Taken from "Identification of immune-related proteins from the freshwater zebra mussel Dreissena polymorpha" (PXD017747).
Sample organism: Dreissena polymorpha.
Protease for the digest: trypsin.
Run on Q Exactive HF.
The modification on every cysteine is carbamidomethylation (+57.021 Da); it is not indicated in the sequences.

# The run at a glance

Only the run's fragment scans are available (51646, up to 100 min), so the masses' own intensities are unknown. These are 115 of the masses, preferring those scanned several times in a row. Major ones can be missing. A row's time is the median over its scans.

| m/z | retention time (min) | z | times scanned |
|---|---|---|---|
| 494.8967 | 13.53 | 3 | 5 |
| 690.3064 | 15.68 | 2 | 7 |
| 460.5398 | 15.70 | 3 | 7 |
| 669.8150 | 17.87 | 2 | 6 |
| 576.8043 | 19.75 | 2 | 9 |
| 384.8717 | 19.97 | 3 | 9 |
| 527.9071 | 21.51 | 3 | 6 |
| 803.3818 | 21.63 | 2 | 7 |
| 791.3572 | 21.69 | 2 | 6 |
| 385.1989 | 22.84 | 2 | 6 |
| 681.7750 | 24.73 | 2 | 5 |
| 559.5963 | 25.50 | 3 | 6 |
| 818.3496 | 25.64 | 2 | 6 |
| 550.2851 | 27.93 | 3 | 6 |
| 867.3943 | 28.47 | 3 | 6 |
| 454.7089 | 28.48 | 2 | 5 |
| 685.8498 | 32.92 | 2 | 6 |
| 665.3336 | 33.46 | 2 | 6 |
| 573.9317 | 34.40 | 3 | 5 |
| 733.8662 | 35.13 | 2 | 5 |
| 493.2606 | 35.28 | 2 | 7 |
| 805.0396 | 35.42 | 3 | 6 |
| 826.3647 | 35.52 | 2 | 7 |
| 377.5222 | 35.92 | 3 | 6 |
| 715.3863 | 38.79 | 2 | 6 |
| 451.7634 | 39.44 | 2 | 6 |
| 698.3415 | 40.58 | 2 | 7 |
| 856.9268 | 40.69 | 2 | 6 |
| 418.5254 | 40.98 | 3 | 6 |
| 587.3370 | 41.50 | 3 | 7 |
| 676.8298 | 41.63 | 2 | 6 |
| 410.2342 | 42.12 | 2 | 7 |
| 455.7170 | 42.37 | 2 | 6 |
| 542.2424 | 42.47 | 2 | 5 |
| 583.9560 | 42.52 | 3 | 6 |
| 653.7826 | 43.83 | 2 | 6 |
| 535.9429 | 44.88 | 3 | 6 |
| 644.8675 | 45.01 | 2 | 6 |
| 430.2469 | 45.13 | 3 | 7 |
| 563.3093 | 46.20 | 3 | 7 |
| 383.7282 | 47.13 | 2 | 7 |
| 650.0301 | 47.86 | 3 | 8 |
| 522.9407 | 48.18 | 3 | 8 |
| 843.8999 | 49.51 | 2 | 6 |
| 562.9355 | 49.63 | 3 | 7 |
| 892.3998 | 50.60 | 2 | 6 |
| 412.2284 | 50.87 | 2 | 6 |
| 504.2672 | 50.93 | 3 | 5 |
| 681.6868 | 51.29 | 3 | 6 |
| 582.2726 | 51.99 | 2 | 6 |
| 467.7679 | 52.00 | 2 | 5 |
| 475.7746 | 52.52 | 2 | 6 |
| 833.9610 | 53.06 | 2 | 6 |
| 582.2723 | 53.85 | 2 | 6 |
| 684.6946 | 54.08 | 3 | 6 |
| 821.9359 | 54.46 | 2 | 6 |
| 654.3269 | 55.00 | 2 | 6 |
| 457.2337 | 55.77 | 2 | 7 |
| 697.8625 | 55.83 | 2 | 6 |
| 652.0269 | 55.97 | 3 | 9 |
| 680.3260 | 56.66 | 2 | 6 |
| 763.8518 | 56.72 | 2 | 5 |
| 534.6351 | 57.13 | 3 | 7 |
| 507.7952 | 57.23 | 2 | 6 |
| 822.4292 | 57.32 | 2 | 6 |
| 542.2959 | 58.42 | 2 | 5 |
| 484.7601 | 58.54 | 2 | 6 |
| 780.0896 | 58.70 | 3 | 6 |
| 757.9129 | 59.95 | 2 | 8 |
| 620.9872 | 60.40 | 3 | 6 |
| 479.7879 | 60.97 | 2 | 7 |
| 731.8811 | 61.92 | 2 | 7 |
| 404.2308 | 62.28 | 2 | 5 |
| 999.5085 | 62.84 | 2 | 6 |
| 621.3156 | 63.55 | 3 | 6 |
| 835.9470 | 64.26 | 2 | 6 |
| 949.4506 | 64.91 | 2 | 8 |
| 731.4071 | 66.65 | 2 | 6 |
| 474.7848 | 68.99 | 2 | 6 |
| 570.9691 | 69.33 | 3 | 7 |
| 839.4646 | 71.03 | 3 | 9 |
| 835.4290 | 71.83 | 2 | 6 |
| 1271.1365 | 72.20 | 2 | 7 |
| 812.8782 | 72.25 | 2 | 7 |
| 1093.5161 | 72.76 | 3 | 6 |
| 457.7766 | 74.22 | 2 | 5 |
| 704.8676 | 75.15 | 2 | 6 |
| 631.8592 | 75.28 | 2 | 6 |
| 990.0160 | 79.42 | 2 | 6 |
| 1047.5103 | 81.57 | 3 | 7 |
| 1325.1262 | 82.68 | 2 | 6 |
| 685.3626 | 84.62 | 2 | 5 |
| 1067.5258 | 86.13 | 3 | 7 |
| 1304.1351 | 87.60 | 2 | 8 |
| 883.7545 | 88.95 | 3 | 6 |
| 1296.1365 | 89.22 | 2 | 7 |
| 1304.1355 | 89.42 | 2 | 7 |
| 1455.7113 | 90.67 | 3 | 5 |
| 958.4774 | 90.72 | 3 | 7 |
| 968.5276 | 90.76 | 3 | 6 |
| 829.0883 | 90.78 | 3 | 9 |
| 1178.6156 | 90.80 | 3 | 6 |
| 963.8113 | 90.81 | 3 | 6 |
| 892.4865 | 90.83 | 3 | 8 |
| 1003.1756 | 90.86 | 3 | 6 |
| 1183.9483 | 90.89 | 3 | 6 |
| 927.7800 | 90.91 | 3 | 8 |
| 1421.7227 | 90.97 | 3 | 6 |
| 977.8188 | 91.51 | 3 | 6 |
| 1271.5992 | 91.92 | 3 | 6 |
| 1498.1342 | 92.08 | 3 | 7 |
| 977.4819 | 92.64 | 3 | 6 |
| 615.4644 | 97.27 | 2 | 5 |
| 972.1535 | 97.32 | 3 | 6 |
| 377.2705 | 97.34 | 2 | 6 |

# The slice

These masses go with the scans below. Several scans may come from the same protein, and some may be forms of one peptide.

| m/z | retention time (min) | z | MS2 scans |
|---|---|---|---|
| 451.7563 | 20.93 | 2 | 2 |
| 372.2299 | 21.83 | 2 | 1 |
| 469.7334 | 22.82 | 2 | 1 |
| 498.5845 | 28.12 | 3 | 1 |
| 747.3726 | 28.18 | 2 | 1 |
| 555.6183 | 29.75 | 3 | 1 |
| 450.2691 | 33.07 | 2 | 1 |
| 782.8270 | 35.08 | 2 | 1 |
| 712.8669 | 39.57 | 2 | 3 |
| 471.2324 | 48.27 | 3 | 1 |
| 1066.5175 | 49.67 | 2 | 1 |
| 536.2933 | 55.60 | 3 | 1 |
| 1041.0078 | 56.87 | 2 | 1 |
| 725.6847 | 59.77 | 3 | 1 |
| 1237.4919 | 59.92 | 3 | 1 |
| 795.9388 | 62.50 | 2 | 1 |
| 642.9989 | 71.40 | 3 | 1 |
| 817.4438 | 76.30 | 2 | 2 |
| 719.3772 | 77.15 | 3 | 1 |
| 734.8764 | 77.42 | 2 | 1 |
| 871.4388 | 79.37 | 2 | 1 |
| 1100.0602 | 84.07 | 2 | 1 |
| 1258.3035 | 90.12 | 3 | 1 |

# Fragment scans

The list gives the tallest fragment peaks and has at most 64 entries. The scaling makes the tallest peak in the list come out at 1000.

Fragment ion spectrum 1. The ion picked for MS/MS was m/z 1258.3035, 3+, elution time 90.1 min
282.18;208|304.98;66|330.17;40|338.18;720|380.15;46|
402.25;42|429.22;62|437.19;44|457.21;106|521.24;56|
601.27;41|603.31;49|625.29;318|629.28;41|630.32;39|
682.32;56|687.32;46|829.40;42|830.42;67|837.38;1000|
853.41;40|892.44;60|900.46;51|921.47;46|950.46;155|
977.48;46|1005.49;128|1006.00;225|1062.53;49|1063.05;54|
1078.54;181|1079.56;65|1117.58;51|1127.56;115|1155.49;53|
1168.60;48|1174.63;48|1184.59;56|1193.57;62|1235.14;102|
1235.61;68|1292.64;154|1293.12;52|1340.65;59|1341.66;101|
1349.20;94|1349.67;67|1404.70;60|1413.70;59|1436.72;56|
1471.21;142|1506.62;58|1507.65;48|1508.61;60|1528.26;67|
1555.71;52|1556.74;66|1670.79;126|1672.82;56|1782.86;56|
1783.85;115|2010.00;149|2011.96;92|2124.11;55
Best candidate: VTVSDNTLDELDTIMIGGILN[+0.9840]SQFDKIPDTADYR as its M+2 isotope
Match probability: 0.45
Alternative assignments: VTVSDNTLDELDTIMIGGILNSQ[+0.9840]FDKIPDTADYR as its M+2 isotope (0.45)
Source protein: Neurexin (DPMN_039745, A0A9D4CVD1)
Marked peaks (best match): 338.18 is y2 | 625.29 is y5 | 837.38 is y7 | 950.46 is y8 | 1078.54 is y9 | 1193.57 is y10 | 1340.65 is y11 | 1555.71 is y13 | 1670.79 is y14 | 1783.85 is y15 | 892.44 is y15^2 | 977.48 is y17^2 | 1006.00 is y18^2 | 1062.53 is y19^2 | 1184.59 is y21^2 | 1235.14 is y22^2 | 1292.64 is y23^2 | 1349.20 is y24^2 | 1413.70 is y25^2 | 1471.21 is y26^2 | 830.42 is b8 | 1404.70 is y25-H2O^2 | 282.18 is b3-H2O | 330.17 is TLD internal | 1341.66 is y11+i

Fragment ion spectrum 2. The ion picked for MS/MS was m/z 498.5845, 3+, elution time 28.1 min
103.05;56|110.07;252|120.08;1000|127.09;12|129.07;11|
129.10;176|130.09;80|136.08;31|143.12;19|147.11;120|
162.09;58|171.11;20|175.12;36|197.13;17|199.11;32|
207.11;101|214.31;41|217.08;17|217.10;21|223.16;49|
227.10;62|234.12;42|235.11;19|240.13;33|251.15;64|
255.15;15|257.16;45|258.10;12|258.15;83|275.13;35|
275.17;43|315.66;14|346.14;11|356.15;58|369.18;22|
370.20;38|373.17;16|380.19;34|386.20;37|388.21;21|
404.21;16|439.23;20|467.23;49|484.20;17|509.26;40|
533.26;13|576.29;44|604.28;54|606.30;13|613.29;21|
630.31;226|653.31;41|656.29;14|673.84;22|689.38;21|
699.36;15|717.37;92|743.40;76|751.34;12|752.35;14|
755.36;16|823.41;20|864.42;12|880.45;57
Best candidate: FSELHHLPEEQK
Match probability: 0.99
Alternative assignments: none
Source protein: EF-hand domain-containing protein (DPMN_065613, A0A9D3YSH6)
Marked peaks: 147.11 is y1 | 275.17 is y2 | 404.21 is y3 | 533.26 is y4 | 630.31 is y5 | 315.66 is y5^2 | 743.40 is y6 | 880.45 is y7 | 509.26 is y8^2 | 673.84 is y11^2 | 235.11 is b2 | 751.34 is b6 | 129.10 is y1-H2O | 130.09 is y1-NH3 | 257.16 is y2-H2O | 258.15 is y2-NH3 | 386.20 is y3-H2O | 613.29 is y5-NH3 | 217.10 is b2-H2O | 346.14 is b3-H2O | 207.11 is a2 | 199.11 is PE-CO internal | 223.16 is LH-CO internal | 227.10 is PE internal | 251.15 is LH internal | 275.13 is HH internal | 356.15 is PEE internal | 380.19 is ELH internal | 388.21 is LHH internal | 467.23 is SELH internal | 484.20 is PEEQ internal | 110.07 is Imm-H | 120.08 is Imm-F

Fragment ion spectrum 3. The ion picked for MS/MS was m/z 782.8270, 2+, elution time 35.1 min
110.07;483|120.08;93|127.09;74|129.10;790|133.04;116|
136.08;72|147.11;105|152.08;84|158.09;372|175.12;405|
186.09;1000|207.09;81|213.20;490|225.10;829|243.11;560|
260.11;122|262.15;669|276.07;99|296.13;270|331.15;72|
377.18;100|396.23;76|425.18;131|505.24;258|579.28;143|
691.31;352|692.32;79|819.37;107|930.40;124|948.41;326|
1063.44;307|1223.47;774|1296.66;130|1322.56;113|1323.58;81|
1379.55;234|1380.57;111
Best candidate: NAGVCDEQWQDSR
Match probability: 0.99
Alternative assignments: none
Source protein: Neurexin (DPMN_039745, A0A9D4CVD1)
Marked peaks: 175.12 is y1 | 262.15 is y2 | 377.18 is y3 | 505.24 is y4 | 691.31 is y5 | 819.37 is y6 | 948.41 is y7 | 1063.44 is y8 | 1223.47 is y9 | 1322.56 is y10 | 1379.55 is y11 | 186.09 is b2 | 243.11 is b3 | 930.40 is y7-H2O | 225.10 is b3-H2O | 158.09 is a2 | 260.11 is VC internal | 276.07 is CD internal | 133.04 is Imm-C(cam)

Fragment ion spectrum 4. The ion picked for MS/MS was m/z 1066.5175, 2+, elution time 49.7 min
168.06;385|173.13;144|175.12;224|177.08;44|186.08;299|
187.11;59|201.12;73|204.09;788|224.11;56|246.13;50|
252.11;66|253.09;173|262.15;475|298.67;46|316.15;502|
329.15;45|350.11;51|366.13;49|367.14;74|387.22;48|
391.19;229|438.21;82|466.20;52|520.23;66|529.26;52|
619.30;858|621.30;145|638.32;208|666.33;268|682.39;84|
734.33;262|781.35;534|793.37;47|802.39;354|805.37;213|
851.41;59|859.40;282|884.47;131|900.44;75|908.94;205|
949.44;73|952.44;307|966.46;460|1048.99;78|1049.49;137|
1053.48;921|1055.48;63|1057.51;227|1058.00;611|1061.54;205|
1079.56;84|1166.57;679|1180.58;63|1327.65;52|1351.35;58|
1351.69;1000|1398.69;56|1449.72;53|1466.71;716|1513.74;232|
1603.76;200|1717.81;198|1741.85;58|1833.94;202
Best candidate: SLDVNHDGKITFADVEESR
Match probability: 0.99
Alternative assignments: none
Source protein: EF-hand domain-containing protein (DPMN_065613, A0A9D3YSH6)
Marked peaks: 175.12 is y1 | 262.15 is y2 | 391.19 is y3 | 520.23 is y4 | 619.30 is y5 | 734.33 is y6 | 805.37 is y7 | 952.44 is y8 | 1053.48 is y9 | 1166.57 is y10 | 1351.69 is y12 | 1466.71 is y13 | 1603.76 is y14 | 802.39 is y14^2 | 1717.81 is y15 | 859.40 is y15^2 | 908.94 is y16^2 | 201.12 is b2 | 316.15 is b3 | 529.26 is b5 | 666.33 is b6 | 781.35 is b7 | 966.46 is b9 | 1079.56 is b10 | 1180.58 is b11 | 1327.65 is b12 | 1398.69 is b13 | 1513.74 is b14 | 1741.85 is b16 | 793.37 is y14-H2O^2 | 900.44 is y16-NH3^2 | 949.44 is b9-NH3 | 1061.54 is b10-H2O | 173.13 is a2 | 638.32 is a6 | 1057.51 is p-H2O^2 | 1058.00 is p-NH3^2 | 224.11 is NH-CO internal | 252.11 is NH internal | 253.09 is HD internal | 367.14 is NHD internal | 438.21 is HDGK internal | 466.20 is DVNH internal

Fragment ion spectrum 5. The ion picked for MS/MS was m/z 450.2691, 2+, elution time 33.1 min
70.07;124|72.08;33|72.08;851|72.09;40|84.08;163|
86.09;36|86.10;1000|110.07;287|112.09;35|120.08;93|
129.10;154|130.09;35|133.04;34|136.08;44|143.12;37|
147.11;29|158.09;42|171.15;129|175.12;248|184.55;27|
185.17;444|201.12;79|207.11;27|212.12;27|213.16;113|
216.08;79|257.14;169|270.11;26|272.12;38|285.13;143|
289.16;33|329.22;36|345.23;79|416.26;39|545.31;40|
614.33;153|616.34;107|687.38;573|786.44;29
Best candidate: IVAAELQR
Match probability: 0.95
Alternative assignments: none
Source protein: Peroxidase (DPMN_024593, A0A9D4RB22)
Marked peaks: 175.12 is y1 | 416.26 is y3 | 545.31 is y4 | 616.34 is y5 | 687.38 is y6 | 786.44 is y7 | 213.16 is b2 | 158.09 is y1-NH3 | 185.17 is a2 | 272.12 is AAE internal | 72.08 is Imm-V | 86.10 is Imm-L/I | 112.09 is Imm-R-NH3

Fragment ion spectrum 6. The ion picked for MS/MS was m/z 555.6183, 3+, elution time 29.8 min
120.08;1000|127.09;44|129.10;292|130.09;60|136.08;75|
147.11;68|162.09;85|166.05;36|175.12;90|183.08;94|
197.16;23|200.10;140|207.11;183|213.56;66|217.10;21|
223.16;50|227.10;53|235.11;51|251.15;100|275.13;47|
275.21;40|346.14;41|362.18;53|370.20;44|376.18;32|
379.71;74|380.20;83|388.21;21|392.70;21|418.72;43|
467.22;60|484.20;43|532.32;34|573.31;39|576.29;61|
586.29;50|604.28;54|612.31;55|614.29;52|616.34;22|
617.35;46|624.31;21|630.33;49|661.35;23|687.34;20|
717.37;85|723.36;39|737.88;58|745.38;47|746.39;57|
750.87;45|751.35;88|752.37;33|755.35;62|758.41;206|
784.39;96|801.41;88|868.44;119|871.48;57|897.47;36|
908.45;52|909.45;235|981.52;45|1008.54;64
Best candidate: unknown

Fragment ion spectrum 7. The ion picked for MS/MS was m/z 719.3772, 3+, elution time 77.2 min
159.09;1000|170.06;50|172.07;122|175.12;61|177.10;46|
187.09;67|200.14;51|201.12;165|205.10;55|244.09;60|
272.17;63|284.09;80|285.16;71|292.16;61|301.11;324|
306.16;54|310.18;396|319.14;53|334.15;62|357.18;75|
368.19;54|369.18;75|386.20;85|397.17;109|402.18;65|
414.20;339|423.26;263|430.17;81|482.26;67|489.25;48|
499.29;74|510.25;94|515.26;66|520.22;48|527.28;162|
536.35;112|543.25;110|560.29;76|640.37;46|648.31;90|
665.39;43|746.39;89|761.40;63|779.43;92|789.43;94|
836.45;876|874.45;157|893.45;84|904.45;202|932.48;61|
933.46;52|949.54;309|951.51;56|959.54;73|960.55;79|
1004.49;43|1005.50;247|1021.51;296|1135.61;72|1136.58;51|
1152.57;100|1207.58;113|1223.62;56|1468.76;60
Best candidate: AGFGNLKGEFWLGNEIIYK
Match probability: 0.99
Alternative assignments: none
Source protein: Fibrinogen C-terminal domain-containing protein (DPMN_145812, A0A9D4J1J3)
Marked peaks: 310.18 is y2 | 423.26 is y3 | 536.35 is y4 | 665.39 is y5 | 779.43 is y6 | 836.45 is y7 | 949.54 is y8 | 1135.61 is y9 | 1468.76 is y12 | 560.29 is b6 | 874.45 is b9 | 1021.51 is b10 | 1207.58 is b11 | 1005.50 is b18^2 | 292.16 is y2-H2O | 932.48 is y16-NH3^2 | 430.17 is b5-NH3 | 543.25 is b6-NH3 | 1004.49 is b10-NH3 | 172.07 is GN internal | 177.10 is GF-CO internal | 205.10 is GF internal | 244.09 is NE internal | 285.16 is GNL internal | 301.11 is GNE internal | 319.14 is FGN internal | 357.18 is NEI internal | 414.20 is LGNE internal | 520.22 is GEFW internal | 159.09 is Imm-W

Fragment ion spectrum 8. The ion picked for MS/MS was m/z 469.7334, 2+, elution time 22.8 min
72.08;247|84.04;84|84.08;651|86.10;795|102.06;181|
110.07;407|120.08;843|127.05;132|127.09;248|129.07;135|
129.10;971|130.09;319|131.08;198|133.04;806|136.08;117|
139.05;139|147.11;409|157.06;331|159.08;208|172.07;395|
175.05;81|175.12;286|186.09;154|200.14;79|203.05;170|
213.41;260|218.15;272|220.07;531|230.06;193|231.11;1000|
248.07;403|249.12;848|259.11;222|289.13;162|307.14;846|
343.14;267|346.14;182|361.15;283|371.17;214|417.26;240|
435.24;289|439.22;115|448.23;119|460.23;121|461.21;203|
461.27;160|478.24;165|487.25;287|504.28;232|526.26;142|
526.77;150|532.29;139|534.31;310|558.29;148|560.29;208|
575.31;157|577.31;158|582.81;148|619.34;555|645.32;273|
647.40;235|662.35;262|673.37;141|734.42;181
Best candidate: EFSADK[+43.0058]AK
Match probability: 0.90
Alternative assignments: none
Source protein: EF-hand domain-containing protein (DPMN_065613, A0A9D3YSH6)
Marked peaks: 147.11 is y1 | 218.15 is y2 | 504.28 is y4 | 575.31 is y5 | 662.35 is y6 | 129.10 is y1-H2O | 130.09 is y1-NH3 | 200.14 is y2-H2O | 487.25 is y4-NH3 | 558.29 is y5-NH3 | 645.32 is y6-NH3 | 259.11 is b2-H2O | 346.14 is b3-H2O | 102.06 is a1 | 249.12 is a2 | 84.04 is Imm-E-H2O | 84.08 is Imm-K-NH3 | 120.08 is Imm-F

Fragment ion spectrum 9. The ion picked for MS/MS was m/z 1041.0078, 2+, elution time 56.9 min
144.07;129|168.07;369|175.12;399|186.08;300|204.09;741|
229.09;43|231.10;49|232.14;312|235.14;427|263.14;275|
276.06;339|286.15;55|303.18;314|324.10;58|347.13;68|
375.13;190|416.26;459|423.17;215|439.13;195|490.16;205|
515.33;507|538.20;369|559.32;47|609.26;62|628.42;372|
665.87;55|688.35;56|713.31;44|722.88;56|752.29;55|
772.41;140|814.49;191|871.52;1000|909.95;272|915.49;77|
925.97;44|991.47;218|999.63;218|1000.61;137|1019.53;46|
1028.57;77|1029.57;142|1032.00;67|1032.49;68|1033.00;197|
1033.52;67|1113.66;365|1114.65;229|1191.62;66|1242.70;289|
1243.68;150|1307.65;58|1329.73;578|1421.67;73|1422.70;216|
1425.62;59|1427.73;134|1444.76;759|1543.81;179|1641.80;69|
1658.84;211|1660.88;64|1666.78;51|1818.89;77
Best candidate: VYCDVDSENKGWIVIQR
Match probability: 0.99
Alternative assignments: none
Source protein: Fibrinogen C-terminal domain-containing protein (DPMN_145812, A0A9D4J1J3)
Marked peaks: 175.12 is y1 | 303.18 is y2 | 416.26 is y3 | 515.33 is y4 | 628.42 is y5 | 814.49 is y6 | 871.52 is y7 | 1113.66 is y9 | 1242.70 is y10 | 1329.73 is y11 | 1444.76 is y12 | 722.88 is y12^2 | 1543.81 is y13 | 772.41 is y13^2 | 1658.84 is y14 | 1818.89 is y15 | 909.95 is y15^2 | 991.47 is y16^2 | 263.14 is b2 | 423.17 is b3 | 538.20 is b4 | 752.29 is b6 | 286.15 is y2-NH3 | 1427.73 is y12-NH3 | 1641.80 is y14-NH3 | 235.14 is a2 | 1032.00 is p-H2O^2 | 1032.49 is p-NH3^2 | 276.06 is CD internal | 324.10 is YC internal | 375.13 is CDV internal | 439.13 is YCD internal | 490.16 is CDVD internal

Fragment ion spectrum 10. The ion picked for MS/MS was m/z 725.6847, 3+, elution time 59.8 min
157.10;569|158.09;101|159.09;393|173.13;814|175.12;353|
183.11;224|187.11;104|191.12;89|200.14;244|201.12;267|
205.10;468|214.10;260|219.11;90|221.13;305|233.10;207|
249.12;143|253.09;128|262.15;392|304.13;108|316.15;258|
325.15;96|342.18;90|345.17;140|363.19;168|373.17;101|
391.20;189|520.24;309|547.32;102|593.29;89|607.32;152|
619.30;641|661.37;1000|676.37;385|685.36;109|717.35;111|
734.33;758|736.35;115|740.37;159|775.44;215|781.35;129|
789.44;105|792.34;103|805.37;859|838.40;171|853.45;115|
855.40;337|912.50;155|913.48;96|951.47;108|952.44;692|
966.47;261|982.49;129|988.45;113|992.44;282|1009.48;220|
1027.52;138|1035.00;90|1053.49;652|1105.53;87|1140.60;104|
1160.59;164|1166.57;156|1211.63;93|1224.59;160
Compared with scan 4, the neutral mass is about 43.01 Da heavier. The peaks in common include that scan's y3, y4, y5, y6, y7, y8, y9 and y10. Shifted by that mass: that scan's b9 to 1009.48.
Best candidate: SLDVNHDGK[+43.0058]ITFADVEESR
Match probability: 0.90
Alternative assignments: none
Source protein: EF-hand domain-containing protein (DPMN_065613, A0A9D3YSH6)
Marked peaks: 175.12 is y1 | 262.15 is y2 | 391.20 is y3 | 520.24 is y4 | 619.30 is y5 | 734.33 is y6 | 805.37 is y7 | 952.44 is y8 | 1053.49 is y9 | 1166.57 is y10 | 201.12 is b2 | 316.15 is b3 | 781.35 is b7 | 1009.48 is b9 | 158.09 is y1-NH3 | 183.11 is b2-H2O | 325.15 is b6-NH3^2 | 992.44 is b9-NH3 | 1105.53 is b10-NH3 | 173.13 is a2 | 191.12 is FA-CO internal | 219.11 is FA internal | 221.13 is TF-CO internal | 249.12 is TF internal | 253.09 is HD internal

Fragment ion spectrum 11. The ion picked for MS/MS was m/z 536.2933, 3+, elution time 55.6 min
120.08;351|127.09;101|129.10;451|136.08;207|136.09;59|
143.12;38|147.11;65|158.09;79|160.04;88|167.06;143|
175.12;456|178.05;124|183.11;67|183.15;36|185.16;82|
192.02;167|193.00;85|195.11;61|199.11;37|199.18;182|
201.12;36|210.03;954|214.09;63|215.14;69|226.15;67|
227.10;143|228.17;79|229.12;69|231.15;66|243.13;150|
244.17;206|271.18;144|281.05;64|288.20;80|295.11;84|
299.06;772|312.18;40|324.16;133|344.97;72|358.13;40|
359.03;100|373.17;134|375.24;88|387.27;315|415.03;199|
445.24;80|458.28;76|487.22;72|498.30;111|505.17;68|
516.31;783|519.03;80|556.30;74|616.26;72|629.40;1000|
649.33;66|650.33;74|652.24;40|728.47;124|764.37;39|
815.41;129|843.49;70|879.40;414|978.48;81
Best candidate: KVFM[+15.9949]QNDVIEVLR
Match probability: 0.99
Alternative assignments: none
Source protein: Uncharacterized protein (DPMN_185006, A0A9D4DKA0)
Marked peaks: 175.12 is y1 | 288.20 is y2 | 387.27 is y3 | 516.31 is y4 | 629.40 is y5 | 728.47 is y6 | 843.49 is y7 | 228.17 is b2 | 375.24 is b3 | 650.33 is b5 | 764.37 is b6 | 879.40 is b7 | 978.48 is b8 | 158.09 is y1-NH3 | 271.18 is y2-NH3 | 498.30 is y4-H2O | 458.28 is b4-CH4SO | 815.41 is b7-CH4SO | 201.12 is EV-CO internal | 215.14 is IE-CO internal | 229.12 is EV internal | 243.13 is IE internal | 295.11 is FM[+15.9949] internal | 358.13 is QND internal | 505.17 is M[+15.9949]QND internal | 120.08 is Imm-F

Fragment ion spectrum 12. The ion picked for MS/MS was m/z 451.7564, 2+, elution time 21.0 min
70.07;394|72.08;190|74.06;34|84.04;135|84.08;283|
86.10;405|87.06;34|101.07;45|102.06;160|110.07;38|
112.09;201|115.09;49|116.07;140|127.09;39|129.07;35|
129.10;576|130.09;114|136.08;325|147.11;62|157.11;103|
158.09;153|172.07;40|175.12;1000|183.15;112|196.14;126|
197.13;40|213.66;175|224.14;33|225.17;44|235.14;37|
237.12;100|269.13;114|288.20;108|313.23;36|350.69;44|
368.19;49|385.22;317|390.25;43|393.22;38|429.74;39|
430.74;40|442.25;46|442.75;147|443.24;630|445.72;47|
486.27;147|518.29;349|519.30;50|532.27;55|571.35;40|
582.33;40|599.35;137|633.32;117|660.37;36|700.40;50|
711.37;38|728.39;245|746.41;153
Best candidate: RLDTLER
Match probability: 0.99
Alternative assignments: none
Source protein: Uncharacterized protein (DPMN_185006, A0A9D4DKA0)
Marked peaks: 175.12 is y1 | 518.29 is y4 | 633.32 is y5 | 746.41 is y6 | 385.22 is b3 | 486.27 is b4 | 599.35 is b5 | 728.39 is b6 | 157.11 is y1-H2O | 158.09 is y1-NH3 | 368.19 is b3-NH3 | 582.33 is b5-NH3 | 711.37 is b6-NH3 | 700.40 is a6 | 442.75 is p-H2O^2 | 443.24 is p-NH3^2 | 74.06 is Imm-T | 84.04 is Imm-E-H2O | 86.10 is Imm-L/I | 102.06 is Imm-E | 112.09 is Imm-R-NH3

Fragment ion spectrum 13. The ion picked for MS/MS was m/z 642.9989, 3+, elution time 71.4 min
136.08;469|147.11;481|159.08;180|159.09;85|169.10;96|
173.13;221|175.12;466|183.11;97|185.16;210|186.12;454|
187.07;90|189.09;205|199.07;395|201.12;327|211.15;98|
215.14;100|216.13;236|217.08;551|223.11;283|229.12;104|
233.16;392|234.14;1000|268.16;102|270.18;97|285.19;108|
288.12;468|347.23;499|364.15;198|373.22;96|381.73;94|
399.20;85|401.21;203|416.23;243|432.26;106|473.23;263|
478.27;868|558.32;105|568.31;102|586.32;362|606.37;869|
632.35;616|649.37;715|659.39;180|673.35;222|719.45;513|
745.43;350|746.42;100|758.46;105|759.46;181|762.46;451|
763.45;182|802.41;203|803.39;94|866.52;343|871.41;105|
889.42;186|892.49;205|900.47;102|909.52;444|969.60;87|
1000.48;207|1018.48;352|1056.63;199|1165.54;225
Best candidate: GKTGEISESEFIK[+43.0058]MLSK
Match probability: 0.90
Alternative assignments: none
Source protein: EF-hand domain-containing protein (DPMN_065613, A0A9D3YSH6)
Marked peaks: 147.11 is y1 | 234.14 is y2 | 347.23 is y3 | 478.27 is y4 | 649.37 is y5 | 762.46 is y6 | 381.73 is y6^2 | 909.52 is y7 | 186.12 is b2 | 473.23 is b5 | 586.32 is b6 | 673.35 is b7 | 889.42 is b9 | 1018.48 is b10 | 1165.54 is b11 | 216.13 is y2-H2O | 632.35 is y5-NH3 | 745.43 is y6-NH3 | 373.22 is y6-NH3^2 | 892.49 is y7-NH3 | 169.10 is b2-NH3 | 568.31 is b6-H2O | 871.41 is b9-H2O | 159.08 is TG internal | 173.13 is IS-CO internal | 183.11 is IS-H2O internal | 187.07 is GE internal | 189.09 is SE-CO internal | 199.07 is SE-H2O internal | 201.12 is IS internal | 217.08 is SE internal | 285.19 is IK[+43.0058] internal | 288.12 is TGE internal | 364.15 is SEF internal | 416.23 is IK[+43.0058]M internal | 432.26 is FIK[+43.0058] internal

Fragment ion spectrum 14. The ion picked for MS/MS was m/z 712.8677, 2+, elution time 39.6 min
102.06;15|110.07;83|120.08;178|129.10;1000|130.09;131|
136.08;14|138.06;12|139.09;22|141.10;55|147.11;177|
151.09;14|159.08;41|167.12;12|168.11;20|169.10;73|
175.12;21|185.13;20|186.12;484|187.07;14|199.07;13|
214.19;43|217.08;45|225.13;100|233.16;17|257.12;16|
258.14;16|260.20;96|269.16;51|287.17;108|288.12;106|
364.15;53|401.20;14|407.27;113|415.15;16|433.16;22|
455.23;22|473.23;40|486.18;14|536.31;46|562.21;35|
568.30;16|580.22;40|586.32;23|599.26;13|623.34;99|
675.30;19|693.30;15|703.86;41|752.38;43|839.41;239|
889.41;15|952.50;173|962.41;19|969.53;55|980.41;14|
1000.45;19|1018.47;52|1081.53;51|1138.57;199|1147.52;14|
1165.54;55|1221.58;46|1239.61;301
Relative to scan 13, this peptide measures about 502.25 Da lighter. The peaks in common include scan 13's b2, b5, b6, b10, b11 and y1. Moved by the same mass: that scan's y6 to 260.20 (y2 here), y7 to 407.27 (y3 here).
Best candidate: GKTGEISESEFIK
Match probability: 0.99
Alternative assignments: none
Source protein: EF-hand domain-containing protein (DPMN_065613, A0A9D3YSH6)
Marked peaks: 147.11 is y1 | 260.20 is y2 | 407.27 is y3 | 536.31 is y4 | 623.34 is y5 | 752.38 is y6 | 839.41 is y7 | 952.50 is y8 | 1081.53 is y9 | 1138.57 is y10 | 1239.61 is y11 | 186.12 is b2 | 287.17 is b3 | 473.23 is b5 | 586.32 is b6 | 1018.47 is b10 | 1165.54 is b11 | 129.10 is y1-H2O | 130.09 is y1-NH3 | 168.11 is b2-H2O | 169.10 is b2-NH3 | 269.16 is b3-H2O | 455.23 is b5-H2O | 1000.45 is b10-H2O | 1147.52 is b11-H2O | 703.86 is p-H2O^2 | 159.08 is TG internal | 187.07 is GE internal | 199.07 is SE-H2O internal | 217.08 is SE internal | 288.12 is TGE internal | 364.15 is SEF internal | 401.20 is TGEI internal | 433.16 is SESE internal | 102.06 is Imm-E | 120.08 is Imm-F

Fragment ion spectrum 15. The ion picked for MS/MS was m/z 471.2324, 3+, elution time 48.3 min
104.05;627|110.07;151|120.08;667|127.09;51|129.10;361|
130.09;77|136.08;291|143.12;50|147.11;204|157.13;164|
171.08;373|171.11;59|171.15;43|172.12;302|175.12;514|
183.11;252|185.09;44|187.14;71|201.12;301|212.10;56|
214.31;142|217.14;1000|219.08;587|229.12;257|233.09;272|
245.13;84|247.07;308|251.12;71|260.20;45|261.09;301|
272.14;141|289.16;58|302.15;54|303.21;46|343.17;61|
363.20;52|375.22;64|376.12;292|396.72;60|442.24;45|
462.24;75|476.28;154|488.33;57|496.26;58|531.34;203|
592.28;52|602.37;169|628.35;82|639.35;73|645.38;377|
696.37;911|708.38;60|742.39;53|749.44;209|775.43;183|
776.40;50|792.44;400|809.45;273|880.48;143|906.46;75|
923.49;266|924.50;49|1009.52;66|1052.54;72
Best candidate: IDMEMFNGK[+43.0058]KR
Match probability: 0.85
Alternative assignments: anything else (0.15)
Source protein: Fibrinogen C-terminal domain-containing protein (DPMN_145812, A0A9D4J1J3)
Marked peaks: 175.12 is y1 | 303.21 is y2 | 531.34 is y4 | 645.38 is y5 | 792.44 is y6 | 396.72 is y6^2 | 923.49 is y7 | 462.24 is y7^2 | 1052.54 is y8 | 592.28 is y9^2 | 229.12 is b2 | 628.35 is y5-NH3 | 775.43 is y6-NH3 | 906.46 is y7-NH3 | 201.12 is a2 | 343.17 is NGK[+43.0058] internal | 376.12 is DME internal | 104.05 is Imm-M | 120.08 is Imm-F

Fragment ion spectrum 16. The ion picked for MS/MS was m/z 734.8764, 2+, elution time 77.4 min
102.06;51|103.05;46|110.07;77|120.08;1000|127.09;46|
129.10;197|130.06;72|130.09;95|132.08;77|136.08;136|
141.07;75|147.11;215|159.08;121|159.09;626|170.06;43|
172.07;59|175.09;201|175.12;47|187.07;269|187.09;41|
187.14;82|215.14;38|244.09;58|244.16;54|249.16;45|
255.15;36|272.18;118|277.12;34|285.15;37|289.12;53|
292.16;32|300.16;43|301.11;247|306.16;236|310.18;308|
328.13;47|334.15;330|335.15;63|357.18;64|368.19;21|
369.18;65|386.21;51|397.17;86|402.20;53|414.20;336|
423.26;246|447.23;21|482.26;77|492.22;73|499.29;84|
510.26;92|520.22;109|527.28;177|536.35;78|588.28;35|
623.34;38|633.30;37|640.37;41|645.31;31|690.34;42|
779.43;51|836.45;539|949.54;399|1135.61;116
Against scan 7, this peptide measures about 687.37 Da lighter. Recurring here: scan 7's y2, y3, y4, y6, y7, y8 and y9. Moved by the same mass: scan 7's b9 to 187.07 (b2 here), b11 to 520.22 (b4 here).
Best candidate: GEFWLGNEIIYK
Match probability: 0.99
Alternative assignments: none
Source protein: Fibrinogen C-terminal domain-containing protein (DPMN_145812, A0A9D4J1J3)
Marked peaks: 147.11 is y1 | 310.18 is y2 | 423.26 is y3 | 536.35 is y4 | 779.43 is y6 | 836.45 is y7 | 949.54 is y8 | 1135.61 is y9 | 187.07 is b2 | 520.22 is b4 | 633.30 is b5 | 129.10 is y1-H2O | 130.09 is y1-NH3 | 292.16 is y2-H2O | 159.08 is a2 | 492.22 is a4 | 172.07 is GN internal | 244.09 is NE internal | 277.12 is EF internal | 285.15 is LGN internal | 301.11 is GNE internal | 357.18 is NEI internal | 414.20 is LGNE internal | 102.06 is Imm-E | 120.08 is Imm-F | 136.08 is Imm-Y | 159.09 is Imm-W

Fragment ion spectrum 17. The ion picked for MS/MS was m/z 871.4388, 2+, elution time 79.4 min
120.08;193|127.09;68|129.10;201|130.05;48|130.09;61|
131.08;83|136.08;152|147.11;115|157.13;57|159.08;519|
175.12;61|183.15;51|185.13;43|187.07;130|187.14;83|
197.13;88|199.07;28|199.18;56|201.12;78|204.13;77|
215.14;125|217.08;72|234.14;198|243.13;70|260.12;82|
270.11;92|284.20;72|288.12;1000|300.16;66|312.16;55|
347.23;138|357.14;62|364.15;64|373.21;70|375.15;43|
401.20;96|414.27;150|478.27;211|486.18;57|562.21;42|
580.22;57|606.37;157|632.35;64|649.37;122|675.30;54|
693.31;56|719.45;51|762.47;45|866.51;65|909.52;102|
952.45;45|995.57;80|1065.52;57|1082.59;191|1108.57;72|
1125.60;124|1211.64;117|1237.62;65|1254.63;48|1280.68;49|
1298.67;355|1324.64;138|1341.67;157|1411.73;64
Best candidate: none found

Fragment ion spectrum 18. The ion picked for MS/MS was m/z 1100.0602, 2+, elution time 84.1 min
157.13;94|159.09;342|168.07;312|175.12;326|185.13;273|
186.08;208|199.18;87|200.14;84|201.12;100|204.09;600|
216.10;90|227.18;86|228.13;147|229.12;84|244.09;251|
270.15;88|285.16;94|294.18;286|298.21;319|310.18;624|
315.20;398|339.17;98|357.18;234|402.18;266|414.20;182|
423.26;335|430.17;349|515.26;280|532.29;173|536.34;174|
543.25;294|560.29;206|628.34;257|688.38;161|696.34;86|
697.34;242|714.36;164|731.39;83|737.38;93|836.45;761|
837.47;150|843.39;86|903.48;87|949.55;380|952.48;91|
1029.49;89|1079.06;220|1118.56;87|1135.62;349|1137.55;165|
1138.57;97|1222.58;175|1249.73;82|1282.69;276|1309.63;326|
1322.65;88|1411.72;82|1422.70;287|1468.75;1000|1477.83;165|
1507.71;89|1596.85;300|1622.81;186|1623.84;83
Compared with scan 7, the neutral mass is about 43.00 Da heavier. Recurring here: scan 7's b6, y2, y3, y4, y7, y8, y9 and y12.
Best candidate: AGFGNLK[+43.0058]GEFWLGNEIIYK
Match probability: 0.90
Alternative assignments: none
Source protein: Fibrinogen C-terminal domain-containing protein (DPMN_145812, A0A9D4J1J3)
Marked peaks: 310.18 is y2 | 423.26 is y3 | 536.34 is y4 | 836.45 is y7 | 949.55 is y8 | 1135.62 is y9 | 1282.69 is y10 | 1411.72 is y11 | 1468.75 is y12 | 560.29 is b6 | 731.39 is b7 | 1622.81 is y13-NH3 | 430.17 is b5-NH3 | 543.25 is b6-NH3 | 714.36 is b7-NH3 | 532.29 is a6 | 285.16 is GNL internal | 339.17 is NEI-H2O internal | 357.18 is NEI internal | 414.20 is LGNE internal | 159.09 is Imm-W

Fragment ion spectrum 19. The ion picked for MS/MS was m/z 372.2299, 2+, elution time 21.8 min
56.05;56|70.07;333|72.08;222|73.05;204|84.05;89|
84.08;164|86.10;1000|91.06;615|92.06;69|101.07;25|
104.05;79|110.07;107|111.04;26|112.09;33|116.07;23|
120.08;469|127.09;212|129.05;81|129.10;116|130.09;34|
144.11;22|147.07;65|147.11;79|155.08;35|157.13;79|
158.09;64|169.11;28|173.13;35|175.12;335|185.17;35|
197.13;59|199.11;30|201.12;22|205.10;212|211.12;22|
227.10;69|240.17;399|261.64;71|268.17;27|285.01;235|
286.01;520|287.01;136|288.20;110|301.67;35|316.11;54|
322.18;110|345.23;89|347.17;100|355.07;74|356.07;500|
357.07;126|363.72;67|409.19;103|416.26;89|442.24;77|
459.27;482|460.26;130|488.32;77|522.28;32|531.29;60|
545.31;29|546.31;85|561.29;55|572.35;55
Best candidate: KQAAGIR
Match probability: 0.45
Alternative assignments: anything else (0.55)
Source protein: Dendritic cell-specific transmembrane protein-like domain-containing protein (DPMN_081451, A0A9D4BGB1), if the peptide is right
Marked peaks: 175.12 is y1 | 288.20 is y2 | 345.23 is y3 | 416.26 is y4 | 158.09 is y1-NH3 | 363.72 is p-NH3^2 | 84.05 is Imm-Q-NH3 | 84.08 is Imm-K-NH3 | 86.10 is Imm-L/I | 101.07 is Imm-Q | 112.09 is Imm-R-NH3

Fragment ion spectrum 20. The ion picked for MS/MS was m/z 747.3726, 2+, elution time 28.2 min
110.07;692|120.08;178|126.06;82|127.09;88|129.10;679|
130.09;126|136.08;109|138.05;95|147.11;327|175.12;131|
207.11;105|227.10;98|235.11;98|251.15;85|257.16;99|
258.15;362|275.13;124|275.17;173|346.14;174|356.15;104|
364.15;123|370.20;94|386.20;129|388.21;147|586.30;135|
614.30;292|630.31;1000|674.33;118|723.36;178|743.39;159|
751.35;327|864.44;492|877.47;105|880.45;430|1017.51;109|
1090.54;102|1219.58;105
Same neutral mass as scan 2, in a different charge state and at about the same time. Shared peaks include that scan's b2, b6, y1, y2, y5, y6 and y7.
Best candidate: FSELHHLPEEQK
Match probability: 0.99
Alternative assignments: none
Source protein: EF-hand domain-containing protein (DPMN_065613, A0A9D3YSH6)
Marked peaks: 147.11 is y1 | 275.17 is y2 | 630.31 is y5 | 743.39 is y6 | 880.45 is y7 | 1017.51 is y8 | 235.11 is b2 | 364.15 is b3 | 614.30 is b5 | 751.35 is b6 | 864.44 is b7 | 1090.54 is b9 | 1219.58 is b10 | 674.33 is b11^2 | 129.10 is y1-H2O | 130.09 is y1-NH3 | 257.16 is y2-H2O | 258.15 is y2-NH3 | 386.20 is y3-H2O | 346.14 is b3-H2O | 207.11 is a2 | 586.30 is a5 | 723.36 is a6 | 227.10 is PE internal | 251.15 is LH internal | 275.13 is HH internal | 356.15 is PEE internal | 388.21 is LHH internal | 110.07 is Imm-H | 120.08 is Imm-F

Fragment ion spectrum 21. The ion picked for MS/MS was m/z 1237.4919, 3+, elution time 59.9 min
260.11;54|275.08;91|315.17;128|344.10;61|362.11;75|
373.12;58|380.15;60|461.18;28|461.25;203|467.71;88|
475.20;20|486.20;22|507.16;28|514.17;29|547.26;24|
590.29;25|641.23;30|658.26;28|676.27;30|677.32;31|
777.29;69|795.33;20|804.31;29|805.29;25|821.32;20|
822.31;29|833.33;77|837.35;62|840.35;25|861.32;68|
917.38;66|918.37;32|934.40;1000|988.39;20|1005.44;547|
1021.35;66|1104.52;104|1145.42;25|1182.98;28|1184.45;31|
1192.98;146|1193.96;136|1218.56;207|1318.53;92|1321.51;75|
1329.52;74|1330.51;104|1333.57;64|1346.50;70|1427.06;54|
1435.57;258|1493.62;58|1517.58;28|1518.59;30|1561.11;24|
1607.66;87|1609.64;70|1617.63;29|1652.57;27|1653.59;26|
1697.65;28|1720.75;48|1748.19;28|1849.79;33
Best candidate: unassigned

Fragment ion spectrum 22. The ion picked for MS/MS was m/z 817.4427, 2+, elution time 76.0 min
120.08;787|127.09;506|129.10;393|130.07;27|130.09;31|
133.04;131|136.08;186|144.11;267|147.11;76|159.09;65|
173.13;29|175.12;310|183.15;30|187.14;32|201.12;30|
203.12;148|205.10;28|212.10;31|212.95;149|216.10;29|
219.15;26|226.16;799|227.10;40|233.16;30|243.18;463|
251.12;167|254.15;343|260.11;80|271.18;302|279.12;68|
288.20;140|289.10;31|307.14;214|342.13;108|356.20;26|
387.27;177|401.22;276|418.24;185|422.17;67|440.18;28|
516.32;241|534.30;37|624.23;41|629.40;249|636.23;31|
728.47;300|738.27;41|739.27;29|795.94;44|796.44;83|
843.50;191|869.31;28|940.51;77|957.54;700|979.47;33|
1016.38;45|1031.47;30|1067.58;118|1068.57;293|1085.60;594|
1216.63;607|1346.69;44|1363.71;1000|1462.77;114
Compared with scan 11, this peptide measures about 27.01 Da heavier. Recurring here: that scan's y1, y2, y3, y4, y5, y6 and y7.
Best candidate: K[+43.0058]VFMQNDVIEVLR
Match probability: 0.90
Alternative assignments: none
Source protein: Uncharacterized protein (DPMN_185006, A0A9D4DKA0)
Marked peaks: 175.12 is y1 | 288.20 is y2 | 387.27 is y3 | 516.32 is y4 | 629.40 is y5 | 728.47 is y6 | 843.50 is y7 | 957.54 is y8 | 1085.60 is y9 | 1216.63 is y10 | 1363.71 is y11 | 1462.77 is y12 | 271.18 is b2 | 418.24 is b3 | 1346.69 is b11 | 940.51 is y8-NH3 | 1067.58 is y9-H2O | 1068.57 is y9-NH3 | 534.30 is y9-H2O^2 | 254.15 is b2-NH3 | 401.22 is b3-NH3 | 144.11 is a1 | 243.18 is a2 | 251.12 is FM-CO internal | 260.11 is MQ internal | 279.12 is FM internal | 120.08 is Imm-F

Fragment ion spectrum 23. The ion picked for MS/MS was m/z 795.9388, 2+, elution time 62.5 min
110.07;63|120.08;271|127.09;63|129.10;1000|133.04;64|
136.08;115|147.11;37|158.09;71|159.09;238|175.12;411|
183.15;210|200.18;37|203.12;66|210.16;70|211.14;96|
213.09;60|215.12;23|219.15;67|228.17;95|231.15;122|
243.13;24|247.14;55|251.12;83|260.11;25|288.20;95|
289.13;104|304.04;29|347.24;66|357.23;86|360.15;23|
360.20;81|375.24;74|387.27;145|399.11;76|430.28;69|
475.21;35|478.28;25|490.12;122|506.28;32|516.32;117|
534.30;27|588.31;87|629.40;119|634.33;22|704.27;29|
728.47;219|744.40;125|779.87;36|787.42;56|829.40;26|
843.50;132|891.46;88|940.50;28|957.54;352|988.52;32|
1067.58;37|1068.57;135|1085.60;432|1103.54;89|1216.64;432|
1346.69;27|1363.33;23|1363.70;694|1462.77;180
Against scan 11, this peptide measures about 16.00 Da lighter. Shared peaks include scan 11's b3, y1, y2, y3, y4, y5, y6 and y7. Moved by the same mass: that scan's b5 to 634.33.
Best candidate: KVFMQNDVIEVLR
Match probability: 0.99
Alternative assignments: none
Source protein: Uncharacterized protein (DPMN_185006, A0A9D4DKA0)
Marked peaks: 175.12 is y1 | 288.20 is y2 | 387.27 is y3 | 516.32 is y4 | 629.40 is y5 | 728.47 is y6 | 843.50 is y7 | 957.54 is y8 | 1085.60 is y9 | 1216.64 is y10 | 1363.70 is y11 | 1462.77 is y12 | 228.17 is b2 | 375.24 is b3 | 506.28 is b4 | 634.33 is b5 | 158.09 is y1-NH3 | 940.50 is y8-NH3 | 1067.58 is y9-H2O | 1068.57 is y9-NH3 | 534.30 is y9-H2O^2 | 1346.69 is y11-NH3 | 210.16 is b2-H2O | 211.14 is b2-NH3 | 357.23 is b3-H2O | 200.18 is a2 | 347.24 is a3 | 787.42 is p-NH3^2 | 219.15 is VF-CO internal | 243.13 is IE internal | 247.14 is VF internal | 260.11 is MQ internal | 120.08 is Imm-F

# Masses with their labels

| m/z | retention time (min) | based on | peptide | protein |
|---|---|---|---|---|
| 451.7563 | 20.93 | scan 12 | RLDTLER | Uncharacterized protein (A0A9D4DKA0) |
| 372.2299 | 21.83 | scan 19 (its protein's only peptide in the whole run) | KQAAGIR (only a guess) | Dendritic cell-specific transmembrane protein-like domain-containing protein (A0A9D4BGB1), if the peptide is right (rests on one peptide) |
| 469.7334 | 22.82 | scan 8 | EFSADK[+43.0058]AK | EF-hand domain-containing protein (A0A9D3YSH6) |
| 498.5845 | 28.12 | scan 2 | FSELHHLPEEQK | EF-hand domain-containing protein (A0A9D3YSH6) |
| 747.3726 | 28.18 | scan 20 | FSELHHLPEEQK | EF-hand domain-containing protein (A0A9D3YSH6) |
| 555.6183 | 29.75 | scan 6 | unknown | - |
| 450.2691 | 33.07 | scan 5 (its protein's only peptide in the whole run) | IVAAELQR | Peroxidase (A0A9D4RB22) (rests on one peptide) |
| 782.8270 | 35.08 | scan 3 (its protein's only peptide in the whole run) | NAGVCDEQWQDSR | Neurexin (A0A9D4CVD1) (rests on one peptide) |
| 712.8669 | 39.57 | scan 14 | GKTGEISESEFIK | EF-hand domain-containing protein (A0A9D3YSH6) |
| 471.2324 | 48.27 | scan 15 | IDMEMFNGK[+43.0058]KR | Fibrinogen C-terminal domain-containing protein (A0A9D4J1J3) |
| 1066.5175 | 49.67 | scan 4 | SLDVNHDGKITFADVEESR | EF-hand domain-containing protein (A0A9D3YSH6) |
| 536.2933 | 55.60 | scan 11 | KVFM[+15.9949]QNDVIEVLR | Uncharacterized protein (A0A9D4DKA0) |
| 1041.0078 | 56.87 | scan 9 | VYCDVDSENKGWIVIQR | Fibrinogen C-terminal domain-containing protein (A0A9D4J1J3) |
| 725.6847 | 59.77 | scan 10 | SLDVNHDGK[+43.0058]ITFADVEESR | EF-hand domain-containing protein (A0A9D3YSH6) |
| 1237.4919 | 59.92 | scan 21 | unknown | - |
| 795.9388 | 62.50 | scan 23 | KVFMQNDVIEVLR | Uncharacterized protein (A0A9D4DKA0) |
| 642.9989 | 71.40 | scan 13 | GKTGEISESEFIK[+43.0058]MLSK | EF-hand domain-containing protein (A0A9D3YSH6) |
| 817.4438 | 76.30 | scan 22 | K[+43.0058]VFMQNDVIEVLR | Uncharacterized protein (A0A9D4DKA0) |
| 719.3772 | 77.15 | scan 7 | AGFGNLKGEFWLGNEIIYK | Fibrinogen C-terminal domain-containing protein (A0A9D4J1J3) |
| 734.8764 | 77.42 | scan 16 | GEFWLGNEIIYK | Fibrinogen C-terminal domain-containing protein (A0A9D4J1J3) |
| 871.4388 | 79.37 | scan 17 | unknown | - |
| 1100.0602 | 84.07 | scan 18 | AGFGNLK[+43.0058]GEFWLGNEIIYK | Fibrinogen C-terminal domain-containing protein (A0A9D4J1J3) |
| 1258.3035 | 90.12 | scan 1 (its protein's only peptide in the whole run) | VTVSDNTLDELDTIMIGGILN[+0.9840]SQFDKIPDTADYR as its M+2 isotope (uncertain) | Neurexin (A0A9D4CVD1) (rests on one peptide) |

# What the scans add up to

- Scans 1 and 3: 2 peptides of Neurexin (DPMN_039745, A0A9D4CVD1). These scans cover residues 479-491 and 644-677 of its 1164 residues.
- Scans 2, 4, 8, 10, 13, 14 and 20: 5 peptides of EF-hand domain-containing protein (DPMN_065613, A0A9D3YSH6). These scans cover residues 16-34, 37-48 and 66-90 of its 180 residues.
- Scans 7, 9, 15, 16 and 18: 4 peptides of Fibrinogen C-terminal domain-containing protein (DPMN_145812, A0A9D4J1J3). These scans cover residues 127-143, 160-178 and 189-199 of its 309 residues.
- Scans 11, 12, 22 and 23: 2 peptides of Uncharacterized protein (DPMN_185006, A0A9D4DKA0). These scans cover residues 30-49 of its 277 residues.